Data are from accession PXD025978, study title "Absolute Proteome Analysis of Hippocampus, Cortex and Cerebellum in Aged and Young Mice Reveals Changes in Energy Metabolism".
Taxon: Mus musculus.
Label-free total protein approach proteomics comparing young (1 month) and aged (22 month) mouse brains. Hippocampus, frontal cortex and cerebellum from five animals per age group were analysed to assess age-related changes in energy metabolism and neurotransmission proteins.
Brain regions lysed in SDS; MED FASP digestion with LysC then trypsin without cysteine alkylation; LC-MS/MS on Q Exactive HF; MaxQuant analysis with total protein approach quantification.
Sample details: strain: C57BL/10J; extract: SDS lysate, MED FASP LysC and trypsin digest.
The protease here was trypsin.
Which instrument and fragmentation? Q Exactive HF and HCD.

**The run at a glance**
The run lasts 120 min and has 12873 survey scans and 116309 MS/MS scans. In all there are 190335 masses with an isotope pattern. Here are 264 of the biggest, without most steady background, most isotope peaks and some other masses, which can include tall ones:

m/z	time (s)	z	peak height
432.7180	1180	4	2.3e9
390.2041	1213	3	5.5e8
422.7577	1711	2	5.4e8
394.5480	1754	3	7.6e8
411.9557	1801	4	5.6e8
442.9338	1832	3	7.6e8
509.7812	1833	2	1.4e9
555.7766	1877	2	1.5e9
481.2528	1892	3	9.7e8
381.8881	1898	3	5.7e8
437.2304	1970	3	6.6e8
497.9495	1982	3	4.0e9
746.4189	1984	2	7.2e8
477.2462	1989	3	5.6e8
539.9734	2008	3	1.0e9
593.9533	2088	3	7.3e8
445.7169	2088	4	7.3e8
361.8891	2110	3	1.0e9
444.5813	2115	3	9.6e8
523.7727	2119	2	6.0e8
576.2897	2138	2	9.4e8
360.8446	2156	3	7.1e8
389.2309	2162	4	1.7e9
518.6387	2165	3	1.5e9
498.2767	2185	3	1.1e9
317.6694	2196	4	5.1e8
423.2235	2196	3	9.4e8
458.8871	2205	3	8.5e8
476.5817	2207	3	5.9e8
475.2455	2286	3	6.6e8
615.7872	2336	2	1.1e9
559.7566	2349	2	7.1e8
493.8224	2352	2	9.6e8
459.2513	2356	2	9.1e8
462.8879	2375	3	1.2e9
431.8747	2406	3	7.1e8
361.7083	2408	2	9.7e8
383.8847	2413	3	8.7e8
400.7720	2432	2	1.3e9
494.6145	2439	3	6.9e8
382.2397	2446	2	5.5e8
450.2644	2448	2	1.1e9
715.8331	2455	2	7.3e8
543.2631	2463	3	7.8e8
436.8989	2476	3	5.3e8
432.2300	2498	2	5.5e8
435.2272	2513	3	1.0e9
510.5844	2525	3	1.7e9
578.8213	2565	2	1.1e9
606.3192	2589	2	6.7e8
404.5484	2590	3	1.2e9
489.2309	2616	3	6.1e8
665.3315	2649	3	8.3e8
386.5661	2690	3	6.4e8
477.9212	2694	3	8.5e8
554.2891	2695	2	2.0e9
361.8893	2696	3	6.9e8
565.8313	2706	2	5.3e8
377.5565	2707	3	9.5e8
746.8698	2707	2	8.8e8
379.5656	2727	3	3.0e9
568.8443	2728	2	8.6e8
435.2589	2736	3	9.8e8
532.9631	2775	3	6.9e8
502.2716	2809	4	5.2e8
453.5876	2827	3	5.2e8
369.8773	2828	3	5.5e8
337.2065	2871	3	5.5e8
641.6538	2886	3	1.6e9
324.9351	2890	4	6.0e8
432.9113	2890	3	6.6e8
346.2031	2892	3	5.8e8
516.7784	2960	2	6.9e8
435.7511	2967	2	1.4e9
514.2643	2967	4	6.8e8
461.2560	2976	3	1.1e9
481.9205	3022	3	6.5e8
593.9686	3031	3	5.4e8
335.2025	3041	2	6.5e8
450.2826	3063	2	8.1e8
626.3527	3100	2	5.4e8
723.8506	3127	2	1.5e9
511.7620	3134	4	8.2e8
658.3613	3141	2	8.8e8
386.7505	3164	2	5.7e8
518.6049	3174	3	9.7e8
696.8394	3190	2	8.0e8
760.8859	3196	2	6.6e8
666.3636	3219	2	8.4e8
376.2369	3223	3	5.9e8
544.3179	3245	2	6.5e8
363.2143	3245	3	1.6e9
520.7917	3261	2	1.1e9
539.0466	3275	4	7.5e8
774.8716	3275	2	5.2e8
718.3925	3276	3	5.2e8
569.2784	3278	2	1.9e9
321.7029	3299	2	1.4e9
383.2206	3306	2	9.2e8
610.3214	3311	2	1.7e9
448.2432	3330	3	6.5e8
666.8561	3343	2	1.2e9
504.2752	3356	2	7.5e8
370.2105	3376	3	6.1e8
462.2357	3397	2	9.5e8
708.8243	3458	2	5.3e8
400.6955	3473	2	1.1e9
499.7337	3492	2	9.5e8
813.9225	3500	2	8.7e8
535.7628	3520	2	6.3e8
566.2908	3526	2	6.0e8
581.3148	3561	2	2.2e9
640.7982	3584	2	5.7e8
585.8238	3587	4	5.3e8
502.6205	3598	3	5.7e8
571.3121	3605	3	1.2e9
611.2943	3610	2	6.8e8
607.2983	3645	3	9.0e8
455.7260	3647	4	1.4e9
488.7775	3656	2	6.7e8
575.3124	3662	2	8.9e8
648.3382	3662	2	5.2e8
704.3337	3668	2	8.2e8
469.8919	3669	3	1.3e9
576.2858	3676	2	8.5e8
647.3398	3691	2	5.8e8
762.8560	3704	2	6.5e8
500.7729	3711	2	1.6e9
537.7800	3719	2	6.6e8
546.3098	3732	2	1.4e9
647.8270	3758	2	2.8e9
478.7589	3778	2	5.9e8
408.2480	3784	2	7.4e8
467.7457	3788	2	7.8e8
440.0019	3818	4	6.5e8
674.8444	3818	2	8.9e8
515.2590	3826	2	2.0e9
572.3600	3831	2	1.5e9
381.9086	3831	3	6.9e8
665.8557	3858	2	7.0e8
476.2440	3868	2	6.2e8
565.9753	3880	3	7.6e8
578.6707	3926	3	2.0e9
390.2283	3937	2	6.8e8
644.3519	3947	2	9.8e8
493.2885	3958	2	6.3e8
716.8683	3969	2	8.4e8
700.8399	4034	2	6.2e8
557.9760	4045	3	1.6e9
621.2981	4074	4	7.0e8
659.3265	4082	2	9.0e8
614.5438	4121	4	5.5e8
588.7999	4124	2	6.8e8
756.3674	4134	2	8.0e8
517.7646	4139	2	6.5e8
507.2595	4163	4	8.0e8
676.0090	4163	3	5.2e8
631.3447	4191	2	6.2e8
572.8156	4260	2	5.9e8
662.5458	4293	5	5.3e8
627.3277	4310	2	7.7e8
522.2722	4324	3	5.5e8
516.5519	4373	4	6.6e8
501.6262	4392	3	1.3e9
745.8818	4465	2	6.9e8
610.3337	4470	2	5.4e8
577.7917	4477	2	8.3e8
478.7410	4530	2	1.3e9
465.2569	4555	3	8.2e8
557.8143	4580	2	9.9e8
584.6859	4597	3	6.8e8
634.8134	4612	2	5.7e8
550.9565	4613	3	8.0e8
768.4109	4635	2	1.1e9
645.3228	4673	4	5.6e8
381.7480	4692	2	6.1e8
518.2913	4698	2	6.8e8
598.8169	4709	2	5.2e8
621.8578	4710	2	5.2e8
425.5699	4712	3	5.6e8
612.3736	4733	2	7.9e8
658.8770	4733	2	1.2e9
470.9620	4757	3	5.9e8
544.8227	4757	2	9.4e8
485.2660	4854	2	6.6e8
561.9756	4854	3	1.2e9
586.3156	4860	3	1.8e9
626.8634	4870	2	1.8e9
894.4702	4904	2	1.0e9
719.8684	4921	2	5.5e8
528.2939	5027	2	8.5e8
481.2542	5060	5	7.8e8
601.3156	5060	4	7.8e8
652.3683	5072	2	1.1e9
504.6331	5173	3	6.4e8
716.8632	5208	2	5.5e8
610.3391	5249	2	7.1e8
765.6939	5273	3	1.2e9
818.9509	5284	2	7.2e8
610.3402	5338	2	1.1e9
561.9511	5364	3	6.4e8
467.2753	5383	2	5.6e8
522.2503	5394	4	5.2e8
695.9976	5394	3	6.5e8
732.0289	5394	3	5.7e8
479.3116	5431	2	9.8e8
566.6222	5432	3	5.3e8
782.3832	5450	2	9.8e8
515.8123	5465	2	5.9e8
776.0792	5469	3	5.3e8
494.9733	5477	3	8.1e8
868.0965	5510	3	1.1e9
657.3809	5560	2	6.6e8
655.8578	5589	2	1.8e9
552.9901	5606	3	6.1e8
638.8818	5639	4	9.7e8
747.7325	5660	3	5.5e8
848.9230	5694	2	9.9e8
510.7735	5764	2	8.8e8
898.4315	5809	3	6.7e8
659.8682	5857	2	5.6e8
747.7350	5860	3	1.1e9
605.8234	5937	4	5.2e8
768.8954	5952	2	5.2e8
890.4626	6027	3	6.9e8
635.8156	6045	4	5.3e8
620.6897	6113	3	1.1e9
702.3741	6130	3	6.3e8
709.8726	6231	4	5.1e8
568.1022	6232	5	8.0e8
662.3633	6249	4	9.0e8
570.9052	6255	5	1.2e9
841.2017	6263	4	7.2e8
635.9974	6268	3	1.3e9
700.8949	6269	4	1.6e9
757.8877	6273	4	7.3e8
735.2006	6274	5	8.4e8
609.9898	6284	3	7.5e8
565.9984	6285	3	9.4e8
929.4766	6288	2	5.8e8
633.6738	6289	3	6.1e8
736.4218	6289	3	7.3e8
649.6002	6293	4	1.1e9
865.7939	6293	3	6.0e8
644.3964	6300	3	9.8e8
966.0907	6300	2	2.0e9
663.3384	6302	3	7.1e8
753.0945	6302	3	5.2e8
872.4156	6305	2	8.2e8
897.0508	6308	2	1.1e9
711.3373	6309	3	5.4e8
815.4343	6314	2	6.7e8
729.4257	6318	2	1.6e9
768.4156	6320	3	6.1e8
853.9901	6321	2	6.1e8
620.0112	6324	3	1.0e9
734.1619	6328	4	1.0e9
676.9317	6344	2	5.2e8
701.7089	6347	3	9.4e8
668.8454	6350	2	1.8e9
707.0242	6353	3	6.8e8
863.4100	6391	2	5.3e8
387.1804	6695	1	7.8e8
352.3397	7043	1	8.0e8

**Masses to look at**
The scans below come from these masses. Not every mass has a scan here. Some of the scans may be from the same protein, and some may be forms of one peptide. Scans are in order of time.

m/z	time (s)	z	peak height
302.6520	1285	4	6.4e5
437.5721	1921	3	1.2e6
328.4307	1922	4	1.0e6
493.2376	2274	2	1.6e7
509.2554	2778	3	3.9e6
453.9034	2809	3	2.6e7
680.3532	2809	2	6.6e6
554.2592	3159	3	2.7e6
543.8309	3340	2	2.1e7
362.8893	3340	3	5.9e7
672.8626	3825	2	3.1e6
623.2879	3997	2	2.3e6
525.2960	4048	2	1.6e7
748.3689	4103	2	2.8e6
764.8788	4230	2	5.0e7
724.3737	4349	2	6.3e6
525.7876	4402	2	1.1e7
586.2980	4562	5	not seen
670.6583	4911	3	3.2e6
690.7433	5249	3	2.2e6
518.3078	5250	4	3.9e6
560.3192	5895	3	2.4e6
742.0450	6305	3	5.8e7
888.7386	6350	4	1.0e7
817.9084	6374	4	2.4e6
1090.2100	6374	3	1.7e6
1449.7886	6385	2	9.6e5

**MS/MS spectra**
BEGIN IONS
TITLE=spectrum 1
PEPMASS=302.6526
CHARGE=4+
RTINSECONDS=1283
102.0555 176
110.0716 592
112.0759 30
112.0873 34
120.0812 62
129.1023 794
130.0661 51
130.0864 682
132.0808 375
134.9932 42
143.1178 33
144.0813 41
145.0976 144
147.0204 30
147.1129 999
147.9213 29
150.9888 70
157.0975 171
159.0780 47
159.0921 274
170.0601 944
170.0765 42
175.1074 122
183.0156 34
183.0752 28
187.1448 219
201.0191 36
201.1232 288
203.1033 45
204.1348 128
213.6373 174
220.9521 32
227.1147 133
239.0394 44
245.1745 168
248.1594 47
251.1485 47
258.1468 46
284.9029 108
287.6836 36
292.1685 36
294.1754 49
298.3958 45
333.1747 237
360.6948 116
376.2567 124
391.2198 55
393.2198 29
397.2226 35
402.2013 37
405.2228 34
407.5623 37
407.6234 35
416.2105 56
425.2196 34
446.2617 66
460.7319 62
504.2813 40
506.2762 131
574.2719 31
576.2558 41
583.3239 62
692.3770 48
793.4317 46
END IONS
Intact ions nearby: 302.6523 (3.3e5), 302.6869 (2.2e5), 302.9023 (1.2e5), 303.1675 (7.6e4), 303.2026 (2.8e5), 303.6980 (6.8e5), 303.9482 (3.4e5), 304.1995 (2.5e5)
Annotation: 147.1129 is y1, 333.1747 is y3, 446.2617 is y4, 583.3239 is y5, 292.1685 is y5(2+), 360.6948 is y6(2+), 425.2196 is y7(2+), 460.7319 is y8(2+), 129.1023 is y1-H2O, 130.0864 is y1-NH3, 258.1468 is y2-H2O, 130.0661 is y2-NH3(2+), 416.2105 is y7-H2O(2+), 298.3958 is prec-NH3(4+), 102.0555 is imm E, 110.0716 is imm H, 159.0921 is imm W
Proposed peptides:
- WTAEHHLGEK: 0.99
Source protein: Coronin-2A (Coro2a, Q8C0P5)

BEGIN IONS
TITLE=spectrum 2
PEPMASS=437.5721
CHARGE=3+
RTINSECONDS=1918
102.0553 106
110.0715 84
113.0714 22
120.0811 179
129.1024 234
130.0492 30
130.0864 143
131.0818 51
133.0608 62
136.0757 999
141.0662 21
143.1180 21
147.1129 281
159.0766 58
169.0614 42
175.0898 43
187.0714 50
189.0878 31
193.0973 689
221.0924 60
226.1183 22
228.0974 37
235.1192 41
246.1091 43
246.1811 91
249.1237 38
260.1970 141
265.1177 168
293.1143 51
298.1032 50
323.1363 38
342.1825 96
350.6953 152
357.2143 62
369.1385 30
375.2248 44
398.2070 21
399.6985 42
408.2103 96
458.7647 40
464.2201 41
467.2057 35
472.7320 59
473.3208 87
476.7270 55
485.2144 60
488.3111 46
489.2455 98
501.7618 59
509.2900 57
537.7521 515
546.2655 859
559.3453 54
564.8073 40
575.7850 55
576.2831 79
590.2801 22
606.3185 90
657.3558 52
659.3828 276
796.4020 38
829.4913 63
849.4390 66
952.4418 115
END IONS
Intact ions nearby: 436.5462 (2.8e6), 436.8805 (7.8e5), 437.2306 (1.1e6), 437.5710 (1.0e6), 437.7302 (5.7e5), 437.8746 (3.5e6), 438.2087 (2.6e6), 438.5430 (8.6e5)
Annotation: 147.1129 is y1, 260.1970 is y2, 375.2248 is y3, 488.3111 is y4, 606.3185 is y11(2+), 129.1024 is y1-H2O, 130.0864 is y1-NH3, 357.2143 is y3-H2O, 175.0898 is a2, 110.0715 is imm H
Proposed peptides:
- VCGHRGNVLDIK: 0.90
Source protein: Coronin-2A (Coro2a, Q8C0P5)

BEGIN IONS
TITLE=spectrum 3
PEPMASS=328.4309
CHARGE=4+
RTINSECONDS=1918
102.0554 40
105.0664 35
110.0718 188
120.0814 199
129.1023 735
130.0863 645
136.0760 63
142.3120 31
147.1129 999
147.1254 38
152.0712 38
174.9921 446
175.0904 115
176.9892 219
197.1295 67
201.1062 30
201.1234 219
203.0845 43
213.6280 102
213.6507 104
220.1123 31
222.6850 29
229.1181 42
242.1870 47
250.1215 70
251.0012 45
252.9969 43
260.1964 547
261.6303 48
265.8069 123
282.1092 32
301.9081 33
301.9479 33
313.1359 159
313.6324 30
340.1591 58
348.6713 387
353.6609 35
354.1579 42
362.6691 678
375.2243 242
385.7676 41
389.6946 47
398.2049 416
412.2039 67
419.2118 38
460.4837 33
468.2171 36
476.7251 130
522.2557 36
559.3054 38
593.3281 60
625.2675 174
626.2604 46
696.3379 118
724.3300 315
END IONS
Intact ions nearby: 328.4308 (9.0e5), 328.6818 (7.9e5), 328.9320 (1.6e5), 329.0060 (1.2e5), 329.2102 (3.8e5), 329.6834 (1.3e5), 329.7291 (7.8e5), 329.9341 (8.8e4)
Same neutral mass as scan 2, in a different charge state and at about the same time. The peaks in common include scan 2's y1, y2 and y3.
Annotation: 147.1129 is y1, 260.1964 is y2, 375.2243 is y3, 203.0845 is b2, 724.3300 is b7, 362.6691 is b7(2+), 412.2039 is b8(2+), 129.1023 is y1-H2O, 130.0863 is y1-NH3, 242.1870 is y2-H2O, 353.6609 is b7-H2O(2+), 354.1579 is b7-NH3(2+), 175.0904 is a2, 696.3379 is a7, 201.1234 is internal-LD-CO, 229.1181 is internal-LD, 110.0718 is imm H
Proposed peptides:
- VCGHRGNVLDIK: 0.99
Source protein: Coronin-2A (Coro2a, Q8C0P5)

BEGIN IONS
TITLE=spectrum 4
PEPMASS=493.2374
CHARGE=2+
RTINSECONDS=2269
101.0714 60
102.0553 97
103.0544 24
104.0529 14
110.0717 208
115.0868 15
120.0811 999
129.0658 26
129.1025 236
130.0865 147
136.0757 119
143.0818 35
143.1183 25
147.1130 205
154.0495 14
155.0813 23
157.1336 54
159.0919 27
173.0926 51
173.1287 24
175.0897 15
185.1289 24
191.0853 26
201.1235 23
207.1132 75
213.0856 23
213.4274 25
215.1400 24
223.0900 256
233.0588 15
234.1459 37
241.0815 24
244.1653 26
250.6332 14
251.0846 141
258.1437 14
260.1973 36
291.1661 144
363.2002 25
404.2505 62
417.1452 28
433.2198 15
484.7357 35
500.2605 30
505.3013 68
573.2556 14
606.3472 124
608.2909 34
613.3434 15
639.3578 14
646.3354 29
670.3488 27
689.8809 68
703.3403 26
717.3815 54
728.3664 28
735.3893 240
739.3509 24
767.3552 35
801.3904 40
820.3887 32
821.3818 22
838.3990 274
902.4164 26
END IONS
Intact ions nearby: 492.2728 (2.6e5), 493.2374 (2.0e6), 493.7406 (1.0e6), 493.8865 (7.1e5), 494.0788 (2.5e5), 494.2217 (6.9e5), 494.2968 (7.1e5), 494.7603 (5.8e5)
Annotation: 147.1130 is y1, 234.1459 is y2, 291.1661 is y3, 404.2505 is y4, 505.3013 is y5, 606.3472 is y6, 735.3893 is y7, 838.3990 is y8, 251.0846 is b2, 129.1025 is y1-H2O, 130.0865 is y1-NH3, 717.3815 is y7-H2O, 820.3887 is y8-H2O, 223.0900 is a2, 215.1400 is internal-TI, 233.0588 is internal-CE, 258.1437 is internal-IGS, 102.0553 is imm E, 120.0811 is imm F
Proposed peptides:
- FCETTIGSK: 0.99
Source protein: Glycerol-3-phosphate dehydrogenase 1-like protein (Gpd1l, Q3ULJ0)

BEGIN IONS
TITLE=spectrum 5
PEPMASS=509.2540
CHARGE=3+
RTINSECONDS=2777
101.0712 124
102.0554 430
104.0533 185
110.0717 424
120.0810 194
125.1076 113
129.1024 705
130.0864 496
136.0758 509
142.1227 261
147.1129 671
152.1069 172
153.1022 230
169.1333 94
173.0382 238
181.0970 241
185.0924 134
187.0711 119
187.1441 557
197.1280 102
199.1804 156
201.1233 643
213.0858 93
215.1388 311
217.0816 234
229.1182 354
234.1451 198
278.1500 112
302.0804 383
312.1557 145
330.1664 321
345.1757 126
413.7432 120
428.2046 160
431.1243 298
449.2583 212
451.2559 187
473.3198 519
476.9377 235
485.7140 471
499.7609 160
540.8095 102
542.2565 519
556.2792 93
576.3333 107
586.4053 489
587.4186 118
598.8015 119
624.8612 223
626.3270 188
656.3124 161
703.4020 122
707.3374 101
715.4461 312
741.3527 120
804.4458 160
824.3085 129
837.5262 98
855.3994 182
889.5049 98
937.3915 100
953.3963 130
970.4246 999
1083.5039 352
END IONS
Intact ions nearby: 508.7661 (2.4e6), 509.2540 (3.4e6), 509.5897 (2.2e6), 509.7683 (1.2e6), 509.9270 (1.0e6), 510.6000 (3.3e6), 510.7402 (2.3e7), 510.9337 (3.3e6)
Annotation: 147.1129 is y1, 626.3270 is y5, 741.3527 is y6, 855.3994 is y7, 428.2046 is y7(2+), 970.4246 is y8, 485.7140 is y8(2+), 1083.5039 is y9, 542.2565 is y9(2+), 598.8015 is y10(2+), 656.3124 is y11(2+), 215.1388 is b2, 330.1664 is b3, 129.1024 is y1-H2O, 130.0864 is y1-NH3, 953.3963 is y8-NH3, 197.1280 is b2-H2O, 312.1557 is b3-H2O, 187.1441 is a2, 102.0554 is imm E, 110.0717 is imm H
Proposed peptides:
- LTDIIN[+0.9840]NDHENVK: 0.98
Source protein: Glycerol-3-phosphate dehydrogenase 1-like protein (Gpd1l, Q3ULJ0)

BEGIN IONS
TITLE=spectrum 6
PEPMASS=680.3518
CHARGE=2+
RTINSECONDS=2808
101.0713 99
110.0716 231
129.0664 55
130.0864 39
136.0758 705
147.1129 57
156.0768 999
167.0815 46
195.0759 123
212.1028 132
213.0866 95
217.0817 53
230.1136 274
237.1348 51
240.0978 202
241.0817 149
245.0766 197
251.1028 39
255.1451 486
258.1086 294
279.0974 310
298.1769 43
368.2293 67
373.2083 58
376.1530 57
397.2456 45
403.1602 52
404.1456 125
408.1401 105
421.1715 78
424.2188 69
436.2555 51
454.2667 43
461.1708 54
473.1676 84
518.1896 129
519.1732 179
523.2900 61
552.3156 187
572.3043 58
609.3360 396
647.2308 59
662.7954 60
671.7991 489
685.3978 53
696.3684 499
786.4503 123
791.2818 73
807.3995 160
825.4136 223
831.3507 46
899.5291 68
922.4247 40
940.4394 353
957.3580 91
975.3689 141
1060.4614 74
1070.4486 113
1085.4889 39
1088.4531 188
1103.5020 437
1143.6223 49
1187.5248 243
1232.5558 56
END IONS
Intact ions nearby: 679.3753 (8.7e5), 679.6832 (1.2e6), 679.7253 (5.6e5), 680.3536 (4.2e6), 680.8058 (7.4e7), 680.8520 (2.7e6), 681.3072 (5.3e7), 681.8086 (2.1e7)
Annotation: 147.1129 is y1, 373.2083 is y3, 685.3978 is y6, 786.4503 is y7, 899.5291 is y8, 572.3043 is y10(2+), 461.1708 is b4, 130.0864 is y1-NH3, 454.2667 is y4-H2O
Proposed peptides:
- ICDEITGRVPEK: 0.90
Source protein: Glycerol-3-phosphate dehydrogenase 1-like protein (Gpd1l, Q3ULJ0)

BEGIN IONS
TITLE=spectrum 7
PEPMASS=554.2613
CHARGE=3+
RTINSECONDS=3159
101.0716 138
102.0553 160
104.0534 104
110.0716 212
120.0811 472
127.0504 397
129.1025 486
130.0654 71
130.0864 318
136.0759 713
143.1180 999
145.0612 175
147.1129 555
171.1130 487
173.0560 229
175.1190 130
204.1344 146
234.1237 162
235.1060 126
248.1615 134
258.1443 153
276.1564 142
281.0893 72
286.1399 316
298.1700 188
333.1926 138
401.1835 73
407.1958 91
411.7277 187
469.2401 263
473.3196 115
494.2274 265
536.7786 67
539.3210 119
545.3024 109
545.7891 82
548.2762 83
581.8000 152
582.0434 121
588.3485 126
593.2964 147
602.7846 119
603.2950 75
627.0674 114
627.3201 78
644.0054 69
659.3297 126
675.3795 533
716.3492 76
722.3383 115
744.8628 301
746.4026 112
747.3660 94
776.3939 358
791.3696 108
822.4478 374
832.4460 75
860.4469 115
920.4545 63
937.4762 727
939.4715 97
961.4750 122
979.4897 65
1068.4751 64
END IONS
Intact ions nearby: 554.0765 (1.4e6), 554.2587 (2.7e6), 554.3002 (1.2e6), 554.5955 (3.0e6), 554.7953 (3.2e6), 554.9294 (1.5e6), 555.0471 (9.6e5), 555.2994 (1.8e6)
Annotation: 147.1129 is y1, 276.1564 is y2, 407.1958 is y3, 494.2274 is y4, 593.2964 is y5, 722.3383 is y6, 602.7846 is y9(2+), 659.3297 is y10(2+), 716.3492 is y11(2+), 744.8628 is y12(2+), 173.0560 is b2, 1068.4751 is b9, 129.1025 is y1-H2O, 130.0864 is y1-NH3, 258.1443 is y2-H2O, 145.0612 is a2, 102.0553 is imm E, 104.0534 is imm M, 136.0759 is imm Y
Proposed peptides:
- GDGNIRYYEVSMEK: 0.99
Source protein: Coronin-2A (Coro2a, Q8C0P5)

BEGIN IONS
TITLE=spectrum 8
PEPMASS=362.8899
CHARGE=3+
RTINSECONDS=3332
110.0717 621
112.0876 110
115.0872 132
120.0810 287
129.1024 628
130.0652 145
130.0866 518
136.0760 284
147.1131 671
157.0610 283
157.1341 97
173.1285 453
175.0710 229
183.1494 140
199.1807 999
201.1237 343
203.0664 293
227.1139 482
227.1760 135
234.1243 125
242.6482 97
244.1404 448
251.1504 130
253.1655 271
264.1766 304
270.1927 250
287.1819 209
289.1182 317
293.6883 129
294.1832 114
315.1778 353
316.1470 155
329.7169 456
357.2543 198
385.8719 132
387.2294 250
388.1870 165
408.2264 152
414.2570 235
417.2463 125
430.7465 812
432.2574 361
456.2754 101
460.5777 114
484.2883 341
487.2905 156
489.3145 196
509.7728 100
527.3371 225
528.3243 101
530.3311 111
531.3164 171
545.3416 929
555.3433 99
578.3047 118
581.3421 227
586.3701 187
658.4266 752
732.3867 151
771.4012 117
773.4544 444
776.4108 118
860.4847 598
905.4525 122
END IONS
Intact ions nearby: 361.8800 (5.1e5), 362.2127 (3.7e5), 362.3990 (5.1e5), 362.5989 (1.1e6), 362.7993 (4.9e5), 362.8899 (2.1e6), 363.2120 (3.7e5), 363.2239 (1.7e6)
Annotation: 147.1131 is y1, 432.2574 is y3, 545.3416 is y4, 658.4266 is y5, 329.7169 is y5(2+), 773.4544 is y6, 387.2294 is y6(2+), 860.4847 is y7, 430.7465 is y7(2+), 487.2905 is y8(2+), 227.1760 is b2, 129.1024 is y1-H2O, 130.0866 is y1-NH3, 199.1807 is a2, 173.1285 is internal-IS-CO, 175.0710 is internal-SD-CO, 201.1237 is internal-IS, 203.0664 is internal-SD, 270.1927 is internal-IR, 112.0876 is imm R-NH3
Proposed peptides:
- LISDIIREK: 0.99
Source protein: Glycerol-3-phosphate dehydrogenase 1-like protein (Gpd1l, Q3ULJ0)

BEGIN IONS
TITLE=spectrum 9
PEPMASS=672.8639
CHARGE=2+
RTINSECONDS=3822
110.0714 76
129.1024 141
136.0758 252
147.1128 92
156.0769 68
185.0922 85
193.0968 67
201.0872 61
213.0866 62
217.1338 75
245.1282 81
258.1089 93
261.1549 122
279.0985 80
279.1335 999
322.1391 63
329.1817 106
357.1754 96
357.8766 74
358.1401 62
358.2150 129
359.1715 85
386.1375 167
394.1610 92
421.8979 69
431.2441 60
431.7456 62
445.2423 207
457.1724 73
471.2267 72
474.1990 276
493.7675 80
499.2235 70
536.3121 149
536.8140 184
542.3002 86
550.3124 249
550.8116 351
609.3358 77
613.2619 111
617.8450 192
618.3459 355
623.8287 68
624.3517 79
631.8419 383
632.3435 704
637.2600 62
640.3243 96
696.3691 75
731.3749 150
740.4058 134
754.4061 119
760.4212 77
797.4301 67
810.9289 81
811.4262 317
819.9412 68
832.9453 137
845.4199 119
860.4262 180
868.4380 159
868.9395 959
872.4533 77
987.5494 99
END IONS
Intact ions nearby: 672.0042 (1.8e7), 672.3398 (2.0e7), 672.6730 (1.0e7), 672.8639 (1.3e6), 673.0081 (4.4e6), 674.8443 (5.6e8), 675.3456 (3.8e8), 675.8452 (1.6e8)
Annotation: -
Proposed peptides: unknown

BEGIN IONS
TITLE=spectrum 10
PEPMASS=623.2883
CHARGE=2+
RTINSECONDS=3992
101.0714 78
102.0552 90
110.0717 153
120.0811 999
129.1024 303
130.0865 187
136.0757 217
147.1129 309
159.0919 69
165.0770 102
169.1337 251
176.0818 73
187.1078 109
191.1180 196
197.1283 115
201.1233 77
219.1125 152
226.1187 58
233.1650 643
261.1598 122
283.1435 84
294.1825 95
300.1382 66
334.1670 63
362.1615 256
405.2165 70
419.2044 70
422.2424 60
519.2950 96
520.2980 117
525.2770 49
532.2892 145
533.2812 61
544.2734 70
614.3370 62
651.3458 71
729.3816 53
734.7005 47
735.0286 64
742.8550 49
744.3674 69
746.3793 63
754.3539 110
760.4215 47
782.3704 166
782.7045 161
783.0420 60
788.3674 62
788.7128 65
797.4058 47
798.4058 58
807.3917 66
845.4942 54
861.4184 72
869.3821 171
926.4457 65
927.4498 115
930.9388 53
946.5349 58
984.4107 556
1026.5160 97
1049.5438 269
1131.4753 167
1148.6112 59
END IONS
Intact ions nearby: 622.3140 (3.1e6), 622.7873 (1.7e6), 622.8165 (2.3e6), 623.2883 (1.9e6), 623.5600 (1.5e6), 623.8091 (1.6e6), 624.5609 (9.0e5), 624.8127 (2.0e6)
Annotation: 147.1129 is y1, 294.1825 is y2, 422.2424 is y3, 651.3458 is y5, 754.3539 is y6, 869.3821 is y7, 984.4107 is y8, 1131.4753 is y9, 261.1598 is b2, 129.1024 is y1-H2O, 130.0865 is y1-NH3, 405.2165 is y3-NH3, 532.2892 is y4-H2O, 233.1650 is a2, 101.0714 is imm Q, 120.0811 is imm F
Proposed peptides:
- LFDDCTQQFK isolated at M+1: 0.99
Source protein: Serine/threonine-protein phosphatase 2A 56 kDa regulatory subunit gamma isoform (Ppp2r5c, Q60996)

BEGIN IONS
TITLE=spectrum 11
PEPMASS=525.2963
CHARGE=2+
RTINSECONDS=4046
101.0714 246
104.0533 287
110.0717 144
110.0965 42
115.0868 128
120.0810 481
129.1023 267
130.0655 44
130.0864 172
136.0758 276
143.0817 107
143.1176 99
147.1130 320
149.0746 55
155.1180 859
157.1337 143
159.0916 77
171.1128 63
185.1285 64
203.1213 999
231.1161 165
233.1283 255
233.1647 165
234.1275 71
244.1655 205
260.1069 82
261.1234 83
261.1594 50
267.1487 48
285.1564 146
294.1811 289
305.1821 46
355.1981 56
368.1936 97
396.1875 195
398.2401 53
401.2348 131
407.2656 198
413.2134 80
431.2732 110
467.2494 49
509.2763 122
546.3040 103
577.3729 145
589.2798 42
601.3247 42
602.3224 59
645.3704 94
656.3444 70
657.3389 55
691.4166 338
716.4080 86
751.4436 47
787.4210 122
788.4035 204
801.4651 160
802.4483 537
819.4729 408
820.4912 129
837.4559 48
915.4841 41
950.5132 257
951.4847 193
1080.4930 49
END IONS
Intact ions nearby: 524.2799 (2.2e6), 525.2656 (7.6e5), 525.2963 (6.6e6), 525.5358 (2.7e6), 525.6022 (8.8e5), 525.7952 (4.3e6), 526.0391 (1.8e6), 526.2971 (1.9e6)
Annotation: 147.1130 is y1, 294.1811 is y2, 407.2656 is y3, 577.3729 is y5, 691.4166 is y6, 819.4729 is y7, 950.5132 is y8, 231.1161 is b2, 129.1023 is y1-H2O, 130.0864 is y1-NH3, 802.4483 is y7-NH3, 467.2494 is y8-NH3(2+), 203.1213 is a2, 143.1176 is internal-GL-CO, 171.1128 is internal-GL, 233.1647 is internal-LF-CO, 260.1069 is internal-MQ, 261.1594 is internal-LF, 285.1564 is internal-NGL, 398.2401 is internal-NGLL, 413.2134 is internal-QNGL, 101.0714 is imm Q, 104.0533 is imm M, 120.0810 is imm F
Proposed peptides:
- VMQNGLLFK: 0.99
Source protein: Glycerol-3-phosphate dehydrogenase 1-like protein (Gpd1l, Q3ULJ0)

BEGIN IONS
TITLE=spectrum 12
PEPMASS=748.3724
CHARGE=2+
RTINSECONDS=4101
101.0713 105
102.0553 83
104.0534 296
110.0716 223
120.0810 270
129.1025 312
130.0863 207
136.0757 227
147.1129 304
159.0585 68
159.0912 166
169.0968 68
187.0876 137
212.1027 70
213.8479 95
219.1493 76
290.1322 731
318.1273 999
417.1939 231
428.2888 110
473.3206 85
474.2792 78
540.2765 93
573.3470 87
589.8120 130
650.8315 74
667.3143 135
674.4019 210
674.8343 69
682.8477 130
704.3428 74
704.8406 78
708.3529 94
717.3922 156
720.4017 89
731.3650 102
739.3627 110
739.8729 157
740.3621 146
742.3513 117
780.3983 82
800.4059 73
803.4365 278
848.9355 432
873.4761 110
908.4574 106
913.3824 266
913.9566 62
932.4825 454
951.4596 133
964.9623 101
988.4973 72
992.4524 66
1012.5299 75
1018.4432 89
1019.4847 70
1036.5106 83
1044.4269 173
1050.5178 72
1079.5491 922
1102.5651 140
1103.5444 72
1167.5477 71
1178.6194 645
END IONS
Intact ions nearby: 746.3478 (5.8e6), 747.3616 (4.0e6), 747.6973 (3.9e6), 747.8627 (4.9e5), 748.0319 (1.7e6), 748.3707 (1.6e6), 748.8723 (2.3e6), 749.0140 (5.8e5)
Annotation: 147.1129 is y1, 474.2792 is y4, 573.3470 is y5, 803.4365 is y7, 932.4825 is y8, 1079.5491 is y9, 540.2765 is y9(2+), 1178.6194 is y10, 589.8120 is y10(2+), 682.8477 is y11(2+), 318.1273 is b2, 417.1939 is b3, 129.1025 is y1-H2O, 130.0863 is y1-NH3, 290.1322 is a2, 739.3627 is prec-H2O(2+), 102.0553 is imm E, 104.0534 is imm M, 120.0810 is imm F, 159.0912 is imm W
Proposed peptides:
- MWVFEETVNGRK: 0.99
Source protein: Glycerol-3-phosphate dehydrogenase 1-like protein (Gpd1l, Q3ULJ0)

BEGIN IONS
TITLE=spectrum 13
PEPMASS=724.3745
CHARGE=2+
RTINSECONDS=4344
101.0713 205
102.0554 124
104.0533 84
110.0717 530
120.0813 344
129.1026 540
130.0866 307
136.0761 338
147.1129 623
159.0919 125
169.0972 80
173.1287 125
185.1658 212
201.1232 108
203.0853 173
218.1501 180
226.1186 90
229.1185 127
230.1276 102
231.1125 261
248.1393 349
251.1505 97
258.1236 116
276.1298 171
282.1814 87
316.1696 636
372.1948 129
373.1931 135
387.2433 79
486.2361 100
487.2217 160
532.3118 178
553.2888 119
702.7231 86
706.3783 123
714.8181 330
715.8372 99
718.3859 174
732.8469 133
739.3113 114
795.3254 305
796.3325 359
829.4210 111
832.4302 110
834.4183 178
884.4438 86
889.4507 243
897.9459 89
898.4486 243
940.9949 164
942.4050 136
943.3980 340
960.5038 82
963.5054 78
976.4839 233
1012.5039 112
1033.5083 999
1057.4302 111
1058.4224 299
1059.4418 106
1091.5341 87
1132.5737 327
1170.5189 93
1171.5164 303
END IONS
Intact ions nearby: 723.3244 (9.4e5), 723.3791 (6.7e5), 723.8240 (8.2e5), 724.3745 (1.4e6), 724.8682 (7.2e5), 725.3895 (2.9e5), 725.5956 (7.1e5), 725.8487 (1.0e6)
Annotation: 147.1129 is y1, 218.1501 is y2, 532.3118 is y6, 718.3859 is y7, 832.4302 is y8, 889.4507 is y9, 976.4839 is y10, 1033.5083 is y11, 1132.5737 is y12, 203.0853 is b2, 316.1696 is b3, 129.1026 is y1-H2O, 130.0866 is y1-NH3, 201.1232 is y2-NH3, 373.1931 is internal-CIVG, 159.0919 is imm W
Proposed peptides:
- VCIVGSGNWGSAVAK: 0.99
Source protein: Glycerol-3-phosphate dehydrogenase 1-like protein (Gpd1l, Q3ULJ0)

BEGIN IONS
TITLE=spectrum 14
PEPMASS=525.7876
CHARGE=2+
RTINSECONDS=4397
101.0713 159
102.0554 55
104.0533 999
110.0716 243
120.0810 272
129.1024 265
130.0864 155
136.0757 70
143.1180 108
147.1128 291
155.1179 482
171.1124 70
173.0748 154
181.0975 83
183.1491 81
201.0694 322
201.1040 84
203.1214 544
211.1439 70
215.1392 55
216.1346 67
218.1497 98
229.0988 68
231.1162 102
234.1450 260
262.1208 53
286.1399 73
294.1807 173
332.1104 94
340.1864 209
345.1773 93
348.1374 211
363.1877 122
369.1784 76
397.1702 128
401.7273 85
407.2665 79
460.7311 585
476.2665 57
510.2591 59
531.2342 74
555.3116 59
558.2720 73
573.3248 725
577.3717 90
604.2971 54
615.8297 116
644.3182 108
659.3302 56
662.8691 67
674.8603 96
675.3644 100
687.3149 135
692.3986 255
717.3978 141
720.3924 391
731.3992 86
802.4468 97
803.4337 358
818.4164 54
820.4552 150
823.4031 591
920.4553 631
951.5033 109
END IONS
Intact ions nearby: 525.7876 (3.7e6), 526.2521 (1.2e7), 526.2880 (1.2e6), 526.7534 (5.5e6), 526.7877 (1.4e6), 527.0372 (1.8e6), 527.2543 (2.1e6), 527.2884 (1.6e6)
Against scan 11, the neutral mass is about 0.98 Da heavier. The peaks in common include that scan's b2, y1, y2, y3 and y5. Shifted by that mass: scan 11's y6 to 692.3986, y7 to 820.4552, y8 to 951.5033.
Annotation: 147.1128 is y1, 294.1807 is y2, 407.2665 is y3, 577.3717 is y5, 692.3986 is y6, 820.4552 is y7, 951.5033 is y8, 231.1162 is b2, 129.1024 is y1-H2O, 130.0864 is y1-NH3, 675.3644 is y6-NH3, 803.4337 is y7-NH3, 203.1214 is a2, 286.1399 is internal-N[+0.9840]GL, 101.0713 is imm Q, 104.0533 is imm M, 120.0810 is imm F
Proposed peptides:
- VMQN[+0.9840]GLLFK: 0.99
Source protein: Glycerol-3-phosphate dehydrogenase 1-like protein (Gpd1l, Q3ULJ0)

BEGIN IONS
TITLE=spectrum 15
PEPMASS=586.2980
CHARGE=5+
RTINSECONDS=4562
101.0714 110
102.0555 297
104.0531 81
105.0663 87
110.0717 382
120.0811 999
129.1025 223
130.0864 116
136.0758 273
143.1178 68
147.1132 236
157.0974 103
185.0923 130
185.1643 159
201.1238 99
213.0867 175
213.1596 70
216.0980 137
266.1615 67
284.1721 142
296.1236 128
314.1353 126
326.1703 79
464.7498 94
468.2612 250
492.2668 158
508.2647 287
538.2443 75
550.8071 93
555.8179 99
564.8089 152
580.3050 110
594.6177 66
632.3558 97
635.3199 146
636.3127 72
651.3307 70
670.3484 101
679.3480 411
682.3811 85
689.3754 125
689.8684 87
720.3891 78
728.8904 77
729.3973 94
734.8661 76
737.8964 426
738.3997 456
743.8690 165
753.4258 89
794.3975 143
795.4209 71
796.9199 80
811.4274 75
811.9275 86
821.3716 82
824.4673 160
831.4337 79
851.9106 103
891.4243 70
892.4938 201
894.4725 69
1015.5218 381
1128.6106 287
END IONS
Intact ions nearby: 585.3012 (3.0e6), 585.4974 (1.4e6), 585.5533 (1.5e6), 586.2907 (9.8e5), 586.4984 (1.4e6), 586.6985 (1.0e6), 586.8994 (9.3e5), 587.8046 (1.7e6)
Annotation: 147.1132 is y1, 284.1721 is y2, 468.2612 is y4, 892.4938 is y8, 679.3480 is y12(2+), 743.8690 is y13(2+), 794.3975 is y14(2+), 851.9106 is y15(2+), 185.0923 is b2, 314.1353 is b3, 753.4258 is b7, 1015.5218 is b9, 508.2647 is b9(2+), 1128.6106 is b10, 564.8089 is b10(2+), 129.1025 is y1-H2O, 130.0864 is y1-NH3, 266.1615 is y2-H2O, 635.3199 is y11-NH3(2+), 670.3484 is y12-H2O(2+), 734.8661 is y13-H2O(2+), 891.4243 is y16-H2O(2+), 296.1236 is b3-H2O, 157.0974 is a2, 185.1643 is internal-VL-CO, 213.0867 is internal-PD, 213.1596 is internal-VL, 326.1703 is internal-PEV, 101.0714 is imm Q, 102.0555 is imm E, 110.0717 is imm H, 120.0811 is imm F
Proposed peptides:
- SPEVLRAFDLPDTEAQEHPEVVPSHK: 0.99
Source protein: Chloride channel CLIC-like protein 1 (Clcc1, Q99LI2)

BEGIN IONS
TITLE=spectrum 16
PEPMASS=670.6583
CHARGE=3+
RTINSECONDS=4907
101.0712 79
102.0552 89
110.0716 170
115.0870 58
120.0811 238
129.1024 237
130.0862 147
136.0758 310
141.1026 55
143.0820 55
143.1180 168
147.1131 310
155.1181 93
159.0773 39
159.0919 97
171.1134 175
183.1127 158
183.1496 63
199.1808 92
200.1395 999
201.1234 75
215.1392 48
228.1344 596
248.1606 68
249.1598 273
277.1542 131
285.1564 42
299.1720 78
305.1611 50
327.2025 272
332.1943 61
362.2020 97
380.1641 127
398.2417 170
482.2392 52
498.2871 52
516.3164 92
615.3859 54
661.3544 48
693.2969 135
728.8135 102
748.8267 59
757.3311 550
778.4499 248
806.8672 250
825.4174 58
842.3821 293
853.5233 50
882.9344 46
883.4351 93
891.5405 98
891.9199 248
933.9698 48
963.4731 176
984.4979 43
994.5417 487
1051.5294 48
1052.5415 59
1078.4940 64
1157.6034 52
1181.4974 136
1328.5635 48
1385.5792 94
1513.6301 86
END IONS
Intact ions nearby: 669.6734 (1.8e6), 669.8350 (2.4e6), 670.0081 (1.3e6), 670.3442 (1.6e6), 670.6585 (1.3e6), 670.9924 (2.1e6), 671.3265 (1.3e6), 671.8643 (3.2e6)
Annotation: 147.1131 is y1, 248.1606 is y2, 362.2020 is y3, 963.4731 is y9, 482.2392 is y9(2+), 1078.4940 is y10, 1181.4974 is y11, 1328.5635 is y12, 1385.5792 is y13, 693.2969 is y13(2+), 728.8135 is y14(2+), 1513.6301 is y15, 757.3311 is y15(2+), 806.8672 is y16(2+), 842.3821 is y17(2+), 891.9199 is y18(2+), 228.1344 is b2, 327.2025 is b3, 398.2417 is b4, 129.1024 is y1-H2O, 130.0862 is y1-NH3, 748.8267 is y15-NH3(2+), 200.1395 is a2, 143.1180 is internal-VA-CO, 171.1134 is internal-VA, 285.1564 is internal-VGAG, 299.1720 is internal-AVGA, 120.0811 is imm F
Proposed peptides:
- NIVAVGAGFCDGLRCGDNTK: 0.99
Source protein: Glycerol-3-phosphate dehydrogenase 1-like protein (Gpd1l, Q3ULJ0)

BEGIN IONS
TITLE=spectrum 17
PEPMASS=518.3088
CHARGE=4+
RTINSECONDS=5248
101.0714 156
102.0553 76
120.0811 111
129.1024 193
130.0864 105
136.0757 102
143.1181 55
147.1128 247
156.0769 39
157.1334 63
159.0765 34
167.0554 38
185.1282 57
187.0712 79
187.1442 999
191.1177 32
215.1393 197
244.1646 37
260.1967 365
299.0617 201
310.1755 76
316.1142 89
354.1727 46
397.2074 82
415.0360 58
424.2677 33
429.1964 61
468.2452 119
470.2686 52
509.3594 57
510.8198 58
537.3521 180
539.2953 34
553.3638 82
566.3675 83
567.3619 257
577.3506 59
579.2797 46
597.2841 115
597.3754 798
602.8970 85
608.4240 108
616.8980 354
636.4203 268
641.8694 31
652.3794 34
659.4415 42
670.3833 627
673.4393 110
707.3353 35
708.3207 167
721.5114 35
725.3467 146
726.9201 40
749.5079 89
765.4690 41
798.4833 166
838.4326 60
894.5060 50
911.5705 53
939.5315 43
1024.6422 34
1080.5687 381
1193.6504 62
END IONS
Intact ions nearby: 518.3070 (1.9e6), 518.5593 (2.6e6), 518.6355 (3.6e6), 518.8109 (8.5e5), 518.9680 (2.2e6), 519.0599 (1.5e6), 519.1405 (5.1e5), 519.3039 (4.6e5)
Annotation: 147.1128 is y1, 310.1755 is y2, 397.2074 is y3, 468.2452 is y4, 597.2841 is y5, 725.3467 is y6, 838.4326 is y7, 597.3754 is b5, 510.8198 is b9(2+), 567.3619 is b10(2+), 616.8980 is b11(2+), 673.4393 is b12(2+), 129.1024 is y1-H2O, 130.0864 is y1-NH3, 579.2797 is y5-H2O, 707.3353 is y6-H2O, 708.3207 is y6-NH3, 354.1727 is y6-H2O(2+), 424.2677 is internal-PRLG, 537.3521 is internal-PRLGI, 636.4203 is internal-PRLGIV, 101.0714 is imm Q, 102.0553 is imm E, 136.0757 is imm Y
Proposed peptides:
- IRIVDPRLGIVLQEASYK: 0.99
Source protein: Coronin-2A (Coro2a, Q8C0P5)

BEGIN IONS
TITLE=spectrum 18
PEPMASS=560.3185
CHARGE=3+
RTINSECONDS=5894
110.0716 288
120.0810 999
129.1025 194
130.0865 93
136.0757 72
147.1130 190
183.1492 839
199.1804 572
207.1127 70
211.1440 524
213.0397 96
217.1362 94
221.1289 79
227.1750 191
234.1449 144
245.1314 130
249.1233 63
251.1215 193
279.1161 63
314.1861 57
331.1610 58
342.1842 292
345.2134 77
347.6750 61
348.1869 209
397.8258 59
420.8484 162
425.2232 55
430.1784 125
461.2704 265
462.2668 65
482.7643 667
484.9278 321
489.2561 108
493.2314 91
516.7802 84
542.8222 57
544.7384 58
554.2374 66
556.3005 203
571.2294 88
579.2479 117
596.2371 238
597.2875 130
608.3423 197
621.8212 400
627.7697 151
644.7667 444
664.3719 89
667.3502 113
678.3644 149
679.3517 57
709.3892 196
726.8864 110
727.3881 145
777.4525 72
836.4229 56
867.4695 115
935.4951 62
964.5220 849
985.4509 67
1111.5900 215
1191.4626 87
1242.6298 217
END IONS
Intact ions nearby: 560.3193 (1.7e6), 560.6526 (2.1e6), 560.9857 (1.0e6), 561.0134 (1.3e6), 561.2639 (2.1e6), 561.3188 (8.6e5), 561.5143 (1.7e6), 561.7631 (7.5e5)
Annotation: 147.1130 is y1, 234.1449 is y2, 348.1869 is y3, 667.3502 is y5, 867.4695 is y7, 964.5220 is y8, 482.7643 is y8(2+), 1111.5900 is y9, 556.3005 is y9(2+), 1242.6298 is y10, 621.8212 is y10(2+), 678.3644 is y11(2+), 726.8864 is y12(2+), 484.9278 is y12(3+), 227.1750 is b2, 129.1025 is y1-H2O, 130.0865 is y1-NH3, 331.1610 is y3-NH3, 199.1804 is a2, 183.1492 is internal-LP-CO, 211.1440 is internal-LP, 217.1362 is internal-IM-CO, 245.1314 is internal-IM, 251.1215 is internal-MF-CO, 279.1161 is internal-MF, 342.1842 is internal-PIM, 489.2561 is internal-PIMF, 120.0810 is imm F, 136.0757 is imm Y, 727.3881 is y12(2+) 13C
Proposed peptides:
- ILPIMFPSLYRNSK: 0.99
Source protein: Serine/threonine-protein phosphatase 2A 56 kDa regulatory subunit gamma isoform (Ppp2r5c, Q60996)
Probably mixed in: FSEHFSIHCCPPFTFLNSK, charge 4, m/z 561.01; its peaks: 461.2704 is y4, 608.3423 is y5, 709.3892 is y6, 985.4509 is b8

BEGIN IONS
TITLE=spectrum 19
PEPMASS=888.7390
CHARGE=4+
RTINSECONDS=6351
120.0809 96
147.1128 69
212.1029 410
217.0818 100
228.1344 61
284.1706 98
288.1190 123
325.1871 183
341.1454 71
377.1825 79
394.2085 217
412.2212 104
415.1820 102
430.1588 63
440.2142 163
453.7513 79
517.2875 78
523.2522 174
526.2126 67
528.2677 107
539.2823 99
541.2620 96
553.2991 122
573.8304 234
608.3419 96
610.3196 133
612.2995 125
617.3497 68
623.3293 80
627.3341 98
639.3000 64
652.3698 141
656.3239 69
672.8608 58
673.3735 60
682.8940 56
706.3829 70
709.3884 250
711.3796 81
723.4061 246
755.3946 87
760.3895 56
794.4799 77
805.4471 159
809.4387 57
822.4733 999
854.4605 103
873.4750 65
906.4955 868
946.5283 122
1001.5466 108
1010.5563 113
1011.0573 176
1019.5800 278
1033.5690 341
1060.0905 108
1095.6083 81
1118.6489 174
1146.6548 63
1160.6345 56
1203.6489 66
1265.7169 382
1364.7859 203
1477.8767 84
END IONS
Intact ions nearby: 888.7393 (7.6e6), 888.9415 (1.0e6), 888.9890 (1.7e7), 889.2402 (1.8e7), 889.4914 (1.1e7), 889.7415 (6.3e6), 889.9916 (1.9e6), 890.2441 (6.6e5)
Annotation: 147.1128 is y1, 284.1706 is y2, 809.4387 is y6, 906.4955 is y7, 453.7513 is y7(2+), 1019.5800 is y8, 1118.6489 is y9, 1265.7169 is y10, 1364.7859 is y11, 682.8940 is y11(2+), 1477.8767 is y12, 946.5283 is y16(2+), 1010.5563 is y17(2+), 1060.0905 is y18(2+), 1095.6083 is y19(2+), 1203.6489 is y21(2+), 553.2991 is b5, 652.3698 is b6, 723.4061 is b7, 822.4733 is b8, 1033.5690 is b10, 1146.6548 is b11, 1001.5466 is y17-H2O(2+), 706.3829 is b7-NH3, 805.4471 is b8-NH3, 794.4799 is a8, 212.1029 is internal-PN, 217.0818 is internal-SE, 228.1344 is internal-NL, 288.1190 is internal-SEA, 325.1871 is internal-PNL, 341.1454 is internal-PEN, 412.2212 is internal-PNLS, 415.1820 is internal-DADL, 430.1588 is internal-QDAD, 440.2142 is internal-PENV, 539.2823 is internal-PENVV, 541.2620 is internal-PNLSE, 610.3196 is internal-PENVVA, 612.2995 is internal-PNLSEA, 623.3293 is internal-PHQFI, 760.3895 is internal-PHQFIH, 120.0809 is imm F, 1011.0573 is y17(2+) 13C
Proposed peptides:
- LPENVVAVPNLSEAVQDADLLVFVIPHQFIHK: 0.98
Source protein: Glycerol-3-phosphate dehydrogenase 1-like protein (Gpd1l, Q3ULJ0)

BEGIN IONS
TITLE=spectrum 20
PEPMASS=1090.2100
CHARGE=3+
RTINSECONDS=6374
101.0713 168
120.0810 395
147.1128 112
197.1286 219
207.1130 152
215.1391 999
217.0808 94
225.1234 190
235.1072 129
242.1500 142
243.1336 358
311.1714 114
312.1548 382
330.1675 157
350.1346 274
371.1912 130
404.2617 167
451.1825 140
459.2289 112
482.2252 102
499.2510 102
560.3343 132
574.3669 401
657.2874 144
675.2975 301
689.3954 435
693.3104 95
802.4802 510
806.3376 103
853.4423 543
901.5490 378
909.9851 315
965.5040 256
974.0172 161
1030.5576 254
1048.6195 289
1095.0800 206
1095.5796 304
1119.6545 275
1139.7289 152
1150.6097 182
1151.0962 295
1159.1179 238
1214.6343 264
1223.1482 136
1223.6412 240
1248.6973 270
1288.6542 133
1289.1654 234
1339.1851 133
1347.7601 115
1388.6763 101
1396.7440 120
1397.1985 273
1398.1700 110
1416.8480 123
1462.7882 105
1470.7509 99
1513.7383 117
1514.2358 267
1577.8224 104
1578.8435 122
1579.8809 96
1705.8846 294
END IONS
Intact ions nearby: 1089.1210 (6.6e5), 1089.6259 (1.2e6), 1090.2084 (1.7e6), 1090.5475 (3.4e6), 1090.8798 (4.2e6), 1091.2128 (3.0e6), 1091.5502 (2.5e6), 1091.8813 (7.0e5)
Annotation: 147.1128 is y1, 404.2617 is y3, 574.3669 is y5, 689.3954 is y6, 802.4802 is y7, 901.5490 is y8, 1048.6195 is y9, 1119.6545 is y10, 560.3343 is y10(2+), 1248.6973 is y11, 1347.7601 is y12, 1462.7882 is y13, 1577.8224 is y14, 1705.8846 is y16, 853.4423 is y16(2+), 909.9851 is y17(2+), 974.0172 is y18(2+), 1030.5576 is y19(2+), 1095.0800 is y20(2+), 1159.1179 is y21(2+), 1223.1482 is y22(2+), 1288.6542 is y23(2+), 1339.1851 is y24(2+), 1513.7383 is y27(2+), 243.1336 is b2, 330.1675 is b3, 693.3104 is b6, 965.5040 is y18-NH3(2+), 1150.6097 is y21-NH3(2+), 1214.6343 is y22-NH3(2+), 225.1234 is b2-H2O, 312.1548 is b3-H2O, 459.2289 is b4-H2O, 675.2975 is b6-H2O, 806.3376 is b7-H2O, 215.1391 is a2, 207.1130 is internal-SF-CO, 217.0808 is internal-DT, 235.1072 is internal-SF, 242.1500 is internal-LQ, 350.1346 is internal-SFD, 371.1912 is internal-QEL, 451.1825 is internal-SFDT, 499.2510 is internal-QQEL, 101.0713 is imm Q, 120.0810 is imm F, 1095.5796 is y20(2+) 13C, 1223.6412 is y22(2+) 13C, 1289.1654 is y23(2+) 13C, 1514.2358 is y27(2+) 13C
Proposed peptides:
- EISFDTMQQELQIGADDVEAFVIDAVRTK: 0.99
Source protein: Eukaryotic translation initiation factor 3 subunit M (Eif3m, Q99JX4)

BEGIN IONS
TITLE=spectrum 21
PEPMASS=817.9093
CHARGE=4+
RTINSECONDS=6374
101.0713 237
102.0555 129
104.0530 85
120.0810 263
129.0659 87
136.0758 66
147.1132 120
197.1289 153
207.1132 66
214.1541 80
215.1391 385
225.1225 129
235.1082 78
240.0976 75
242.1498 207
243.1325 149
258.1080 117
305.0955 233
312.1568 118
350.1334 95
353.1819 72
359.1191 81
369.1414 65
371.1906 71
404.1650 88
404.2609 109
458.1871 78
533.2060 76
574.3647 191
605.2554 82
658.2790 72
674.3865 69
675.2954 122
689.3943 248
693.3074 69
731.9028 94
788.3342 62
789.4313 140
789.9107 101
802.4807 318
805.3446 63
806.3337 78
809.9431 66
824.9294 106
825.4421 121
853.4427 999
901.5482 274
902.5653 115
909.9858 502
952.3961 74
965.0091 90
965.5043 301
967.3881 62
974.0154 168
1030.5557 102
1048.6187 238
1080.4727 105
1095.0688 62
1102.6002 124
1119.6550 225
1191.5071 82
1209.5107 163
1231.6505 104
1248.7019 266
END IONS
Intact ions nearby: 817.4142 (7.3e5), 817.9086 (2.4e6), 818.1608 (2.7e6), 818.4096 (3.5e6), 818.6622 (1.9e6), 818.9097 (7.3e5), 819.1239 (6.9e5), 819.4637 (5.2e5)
The same neutral mass as scan 20, in a different charge state and at about the same time. Shared peaks include scan 20's y9, y10, y11, y16(2+), y17(2+), y18(2+), y19(2+) and y20(2+).
Annotation: 147.1132 is y1, 404.2609 is y3, 574.3647 is y5, 689.3943 is y6, 802.4807 is y7, 901.5482 is y8, 1048.6187 is y9, 1119.6550 is y10, 1248.7019 is y11, 674.3865 is y12(2+), 731.9028 is y13(2+), 824.9294 is y15(2+), 853.4427 is y16(2+), 909.9858 is y17(2+), 974.0154 is y18(2+), 1030.5557 is y19(2+), 1095.0688 is y20(2+), 243.1325 is b2, 693.3074 is b6, 1080.4727 is b9, 1209.5107 is b10, 965.0091 is y18-H2O(2+), 965.5043 is y18-NH3(2+), 225.1225 is b2-H2O, 312.1568 is b3-H2O, 675.2954 is b6-H2O, 806.3337 is b7-H2O, 1191.5071 is b10-H2O, 102.0555 is a1, 215.1391 is a2, 129.0659 is internal-GA, 207.1132 is internal-SF-CO, 214.1541 is internal-LQ-CO, 235.1082 is internal-SF, 240.0976 is internal-QE-H2O, 242.1498 is internal-LQ, 258.1080 is internal-QE, 350.1334 is internal-SFD, 353.1819 is internal-QEL-H2O, 359.1191 is internal-GADD, 371.1906 is internal-QEL, 101.0713 is imm Q, 104.0530 is imm M, 120.0810 is imm F
Proposed peptides:
- EISFDTMQQELQIGADDVEAFVIDAVRTK: 0.99
Source protein: Eukaryotic translation initiation factor 3 subunit M (Eif3m, Q99JX4)

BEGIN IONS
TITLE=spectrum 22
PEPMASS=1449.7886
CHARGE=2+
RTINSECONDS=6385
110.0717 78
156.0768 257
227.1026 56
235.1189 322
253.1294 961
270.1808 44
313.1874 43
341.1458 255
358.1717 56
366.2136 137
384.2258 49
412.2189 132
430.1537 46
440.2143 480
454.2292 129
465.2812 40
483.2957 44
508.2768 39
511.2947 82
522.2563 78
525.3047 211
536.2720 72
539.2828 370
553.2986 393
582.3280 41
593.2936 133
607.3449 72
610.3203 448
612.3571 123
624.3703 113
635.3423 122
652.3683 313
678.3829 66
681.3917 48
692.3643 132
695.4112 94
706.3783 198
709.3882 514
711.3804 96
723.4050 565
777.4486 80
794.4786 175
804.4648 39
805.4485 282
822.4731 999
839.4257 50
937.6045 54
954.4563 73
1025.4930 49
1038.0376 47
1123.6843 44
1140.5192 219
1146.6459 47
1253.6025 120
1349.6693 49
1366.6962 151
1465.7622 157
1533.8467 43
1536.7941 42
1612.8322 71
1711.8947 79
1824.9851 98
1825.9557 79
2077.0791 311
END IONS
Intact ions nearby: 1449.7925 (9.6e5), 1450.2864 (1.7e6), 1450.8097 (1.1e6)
Relative to scan 19, the neutral mass is about 653.36 Da lighter. Shared peaks include that scan's b5, b6, b7, b8 and b11. Moved by the same mass: that scan's y6 to 156.0768 (y1 here), y7 to 253.1294 (y2 here), y8 to 366.2136 (y3 here), y9 to 465.2812 (y4 here), y10 to 612.3571 (y5 here).
Annotation: 156.0768 is y1, 253.1294 is y2, 366.2136 is y3, 465.2812 is y4, 612.3571 is y5, 2077.0791 is y19, 454.2292 is b4, 553.2986 is b5, 652.3683 is b6, 723.4050 is b7, 822.4731 is b8, 1146.6459 is b11, 235.1189 is y2-H2O, 536.2720 is b5-NH3, 635.3423 is b6-NH3, 706.3783 is b7-NH3, 804.4648 is b8-H2O, 805.4485 is b8-NH3, 525.3047 is a5, 624.3703 is a6, 695.4112 is a7, 794.4786 is a8, 227.1026 is internal-PE, 270.1808 is internal-VVA, 313.1874 is internal-NVV, 341.1458 is internal-PEN, 384.2258 is internal-NVVA, 412.2189 is internal-PNLS, 430.1537 is internal-QDAD, 440.2143 is internal-PENV, 539.2828 is internal-PENVV, 610.3203 is internal-PENVVA, 110.0717 is imm H
Proposed peptides:
- LPENVVAVPNLSEAVQDADLLVFVIPH: 0.90
Source protein: Glycerol-3-phosphate dehydrogenase 1-like protein (Gpd1l, Q3ULJ0)

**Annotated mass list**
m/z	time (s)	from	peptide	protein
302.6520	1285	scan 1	WTAEHHLGEK	Coro2a
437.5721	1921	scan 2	VCGHRGNVLDIK	Coro2a
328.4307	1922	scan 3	VCGHRGNVLDIK	Coro2a
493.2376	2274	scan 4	FCETTIGSK	Gpd1l
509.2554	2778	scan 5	LTDIIN[+0.9840]NDHENVK	Gpd1l
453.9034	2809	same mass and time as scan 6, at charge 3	ICDEITGRVPEK	Gpd1l
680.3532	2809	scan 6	ICDEITGRVPEK	Gpd1l
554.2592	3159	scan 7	GDGNIRYYEVSMEK	Coro2a
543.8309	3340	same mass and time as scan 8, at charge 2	LISDIIREK	Gpd1l
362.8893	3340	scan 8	LISDIIREK	Gpd1l
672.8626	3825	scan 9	unknown	-
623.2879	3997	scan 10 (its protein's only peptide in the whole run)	LFDDCTQQFK isolated at M+1	Ppp2r5c (rests on one peptide)
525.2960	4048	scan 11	VMQNGLLFK	Gpd1l
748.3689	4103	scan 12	MWVFEETVNGRK	Gpd1l
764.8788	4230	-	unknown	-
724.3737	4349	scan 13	VCIVGSGNWGSAVAK	Gpd1l
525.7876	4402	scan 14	VMQN[+0.9840]GLLFK	Gpd1l
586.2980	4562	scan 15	SPEVLRAFDLPDTEAQEHPEVVPSHK	Clcc1
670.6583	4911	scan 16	NIVAVGAGFCDGLRCGDNTK	Gpd1l
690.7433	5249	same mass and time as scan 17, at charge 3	IRIVDPRLGIVLQEASYK	Coro2a
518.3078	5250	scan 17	IRIVDPRLGIVLQEASYK	Coro2a
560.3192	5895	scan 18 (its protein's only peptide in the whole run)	ILPIMFPSLYRNSK	Ppp2r5c (rests on one peptide)
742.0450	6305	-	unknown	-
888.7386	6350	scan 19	LPENVVAVPNLSEAVQDADLLVFVIPHQFIHK	Gpd1l
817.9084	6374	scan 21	EISFDTMQQELQIGADDVEAFVIDAVRTK	Eif3m
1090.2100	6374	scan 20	EISFDTMQQELQIGADDVEAFVIDAVRTK	Eif3m
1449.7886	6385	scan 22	LPENVVAVPNLSEAVQDADLLVFVIPH	Gpd1l

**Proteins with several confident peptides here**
- Scans 1, 2, 3, 7 and 17: 4 peptides of Coronin-2A (Coro2a, Q8C0P5). These scans cover residues 78-89, 204-221, 291-304 and 452-461 of its 524 residues.
- Scans 4, 5, 6, 8, 11, 12, 13, 14, 16, 19 and 22: 10 peptides of Glycerol-3-phosphate dehydrogenase 1-like protein (Gpd1l, Q3ULJ0). These scans cover residues 8-22, 40-64, 71-114, 133-141, 163-180 and 207-226 of its 351 residues.
- Scans 10 and 18: 2 peptides of Serine/threonine-protein phosphatase 2A 56 kDa regulatory subunit gamma isoform (Ppp2r5c, Q60996). These scans cover residues 366-379 and 404-413 of its 524 residues.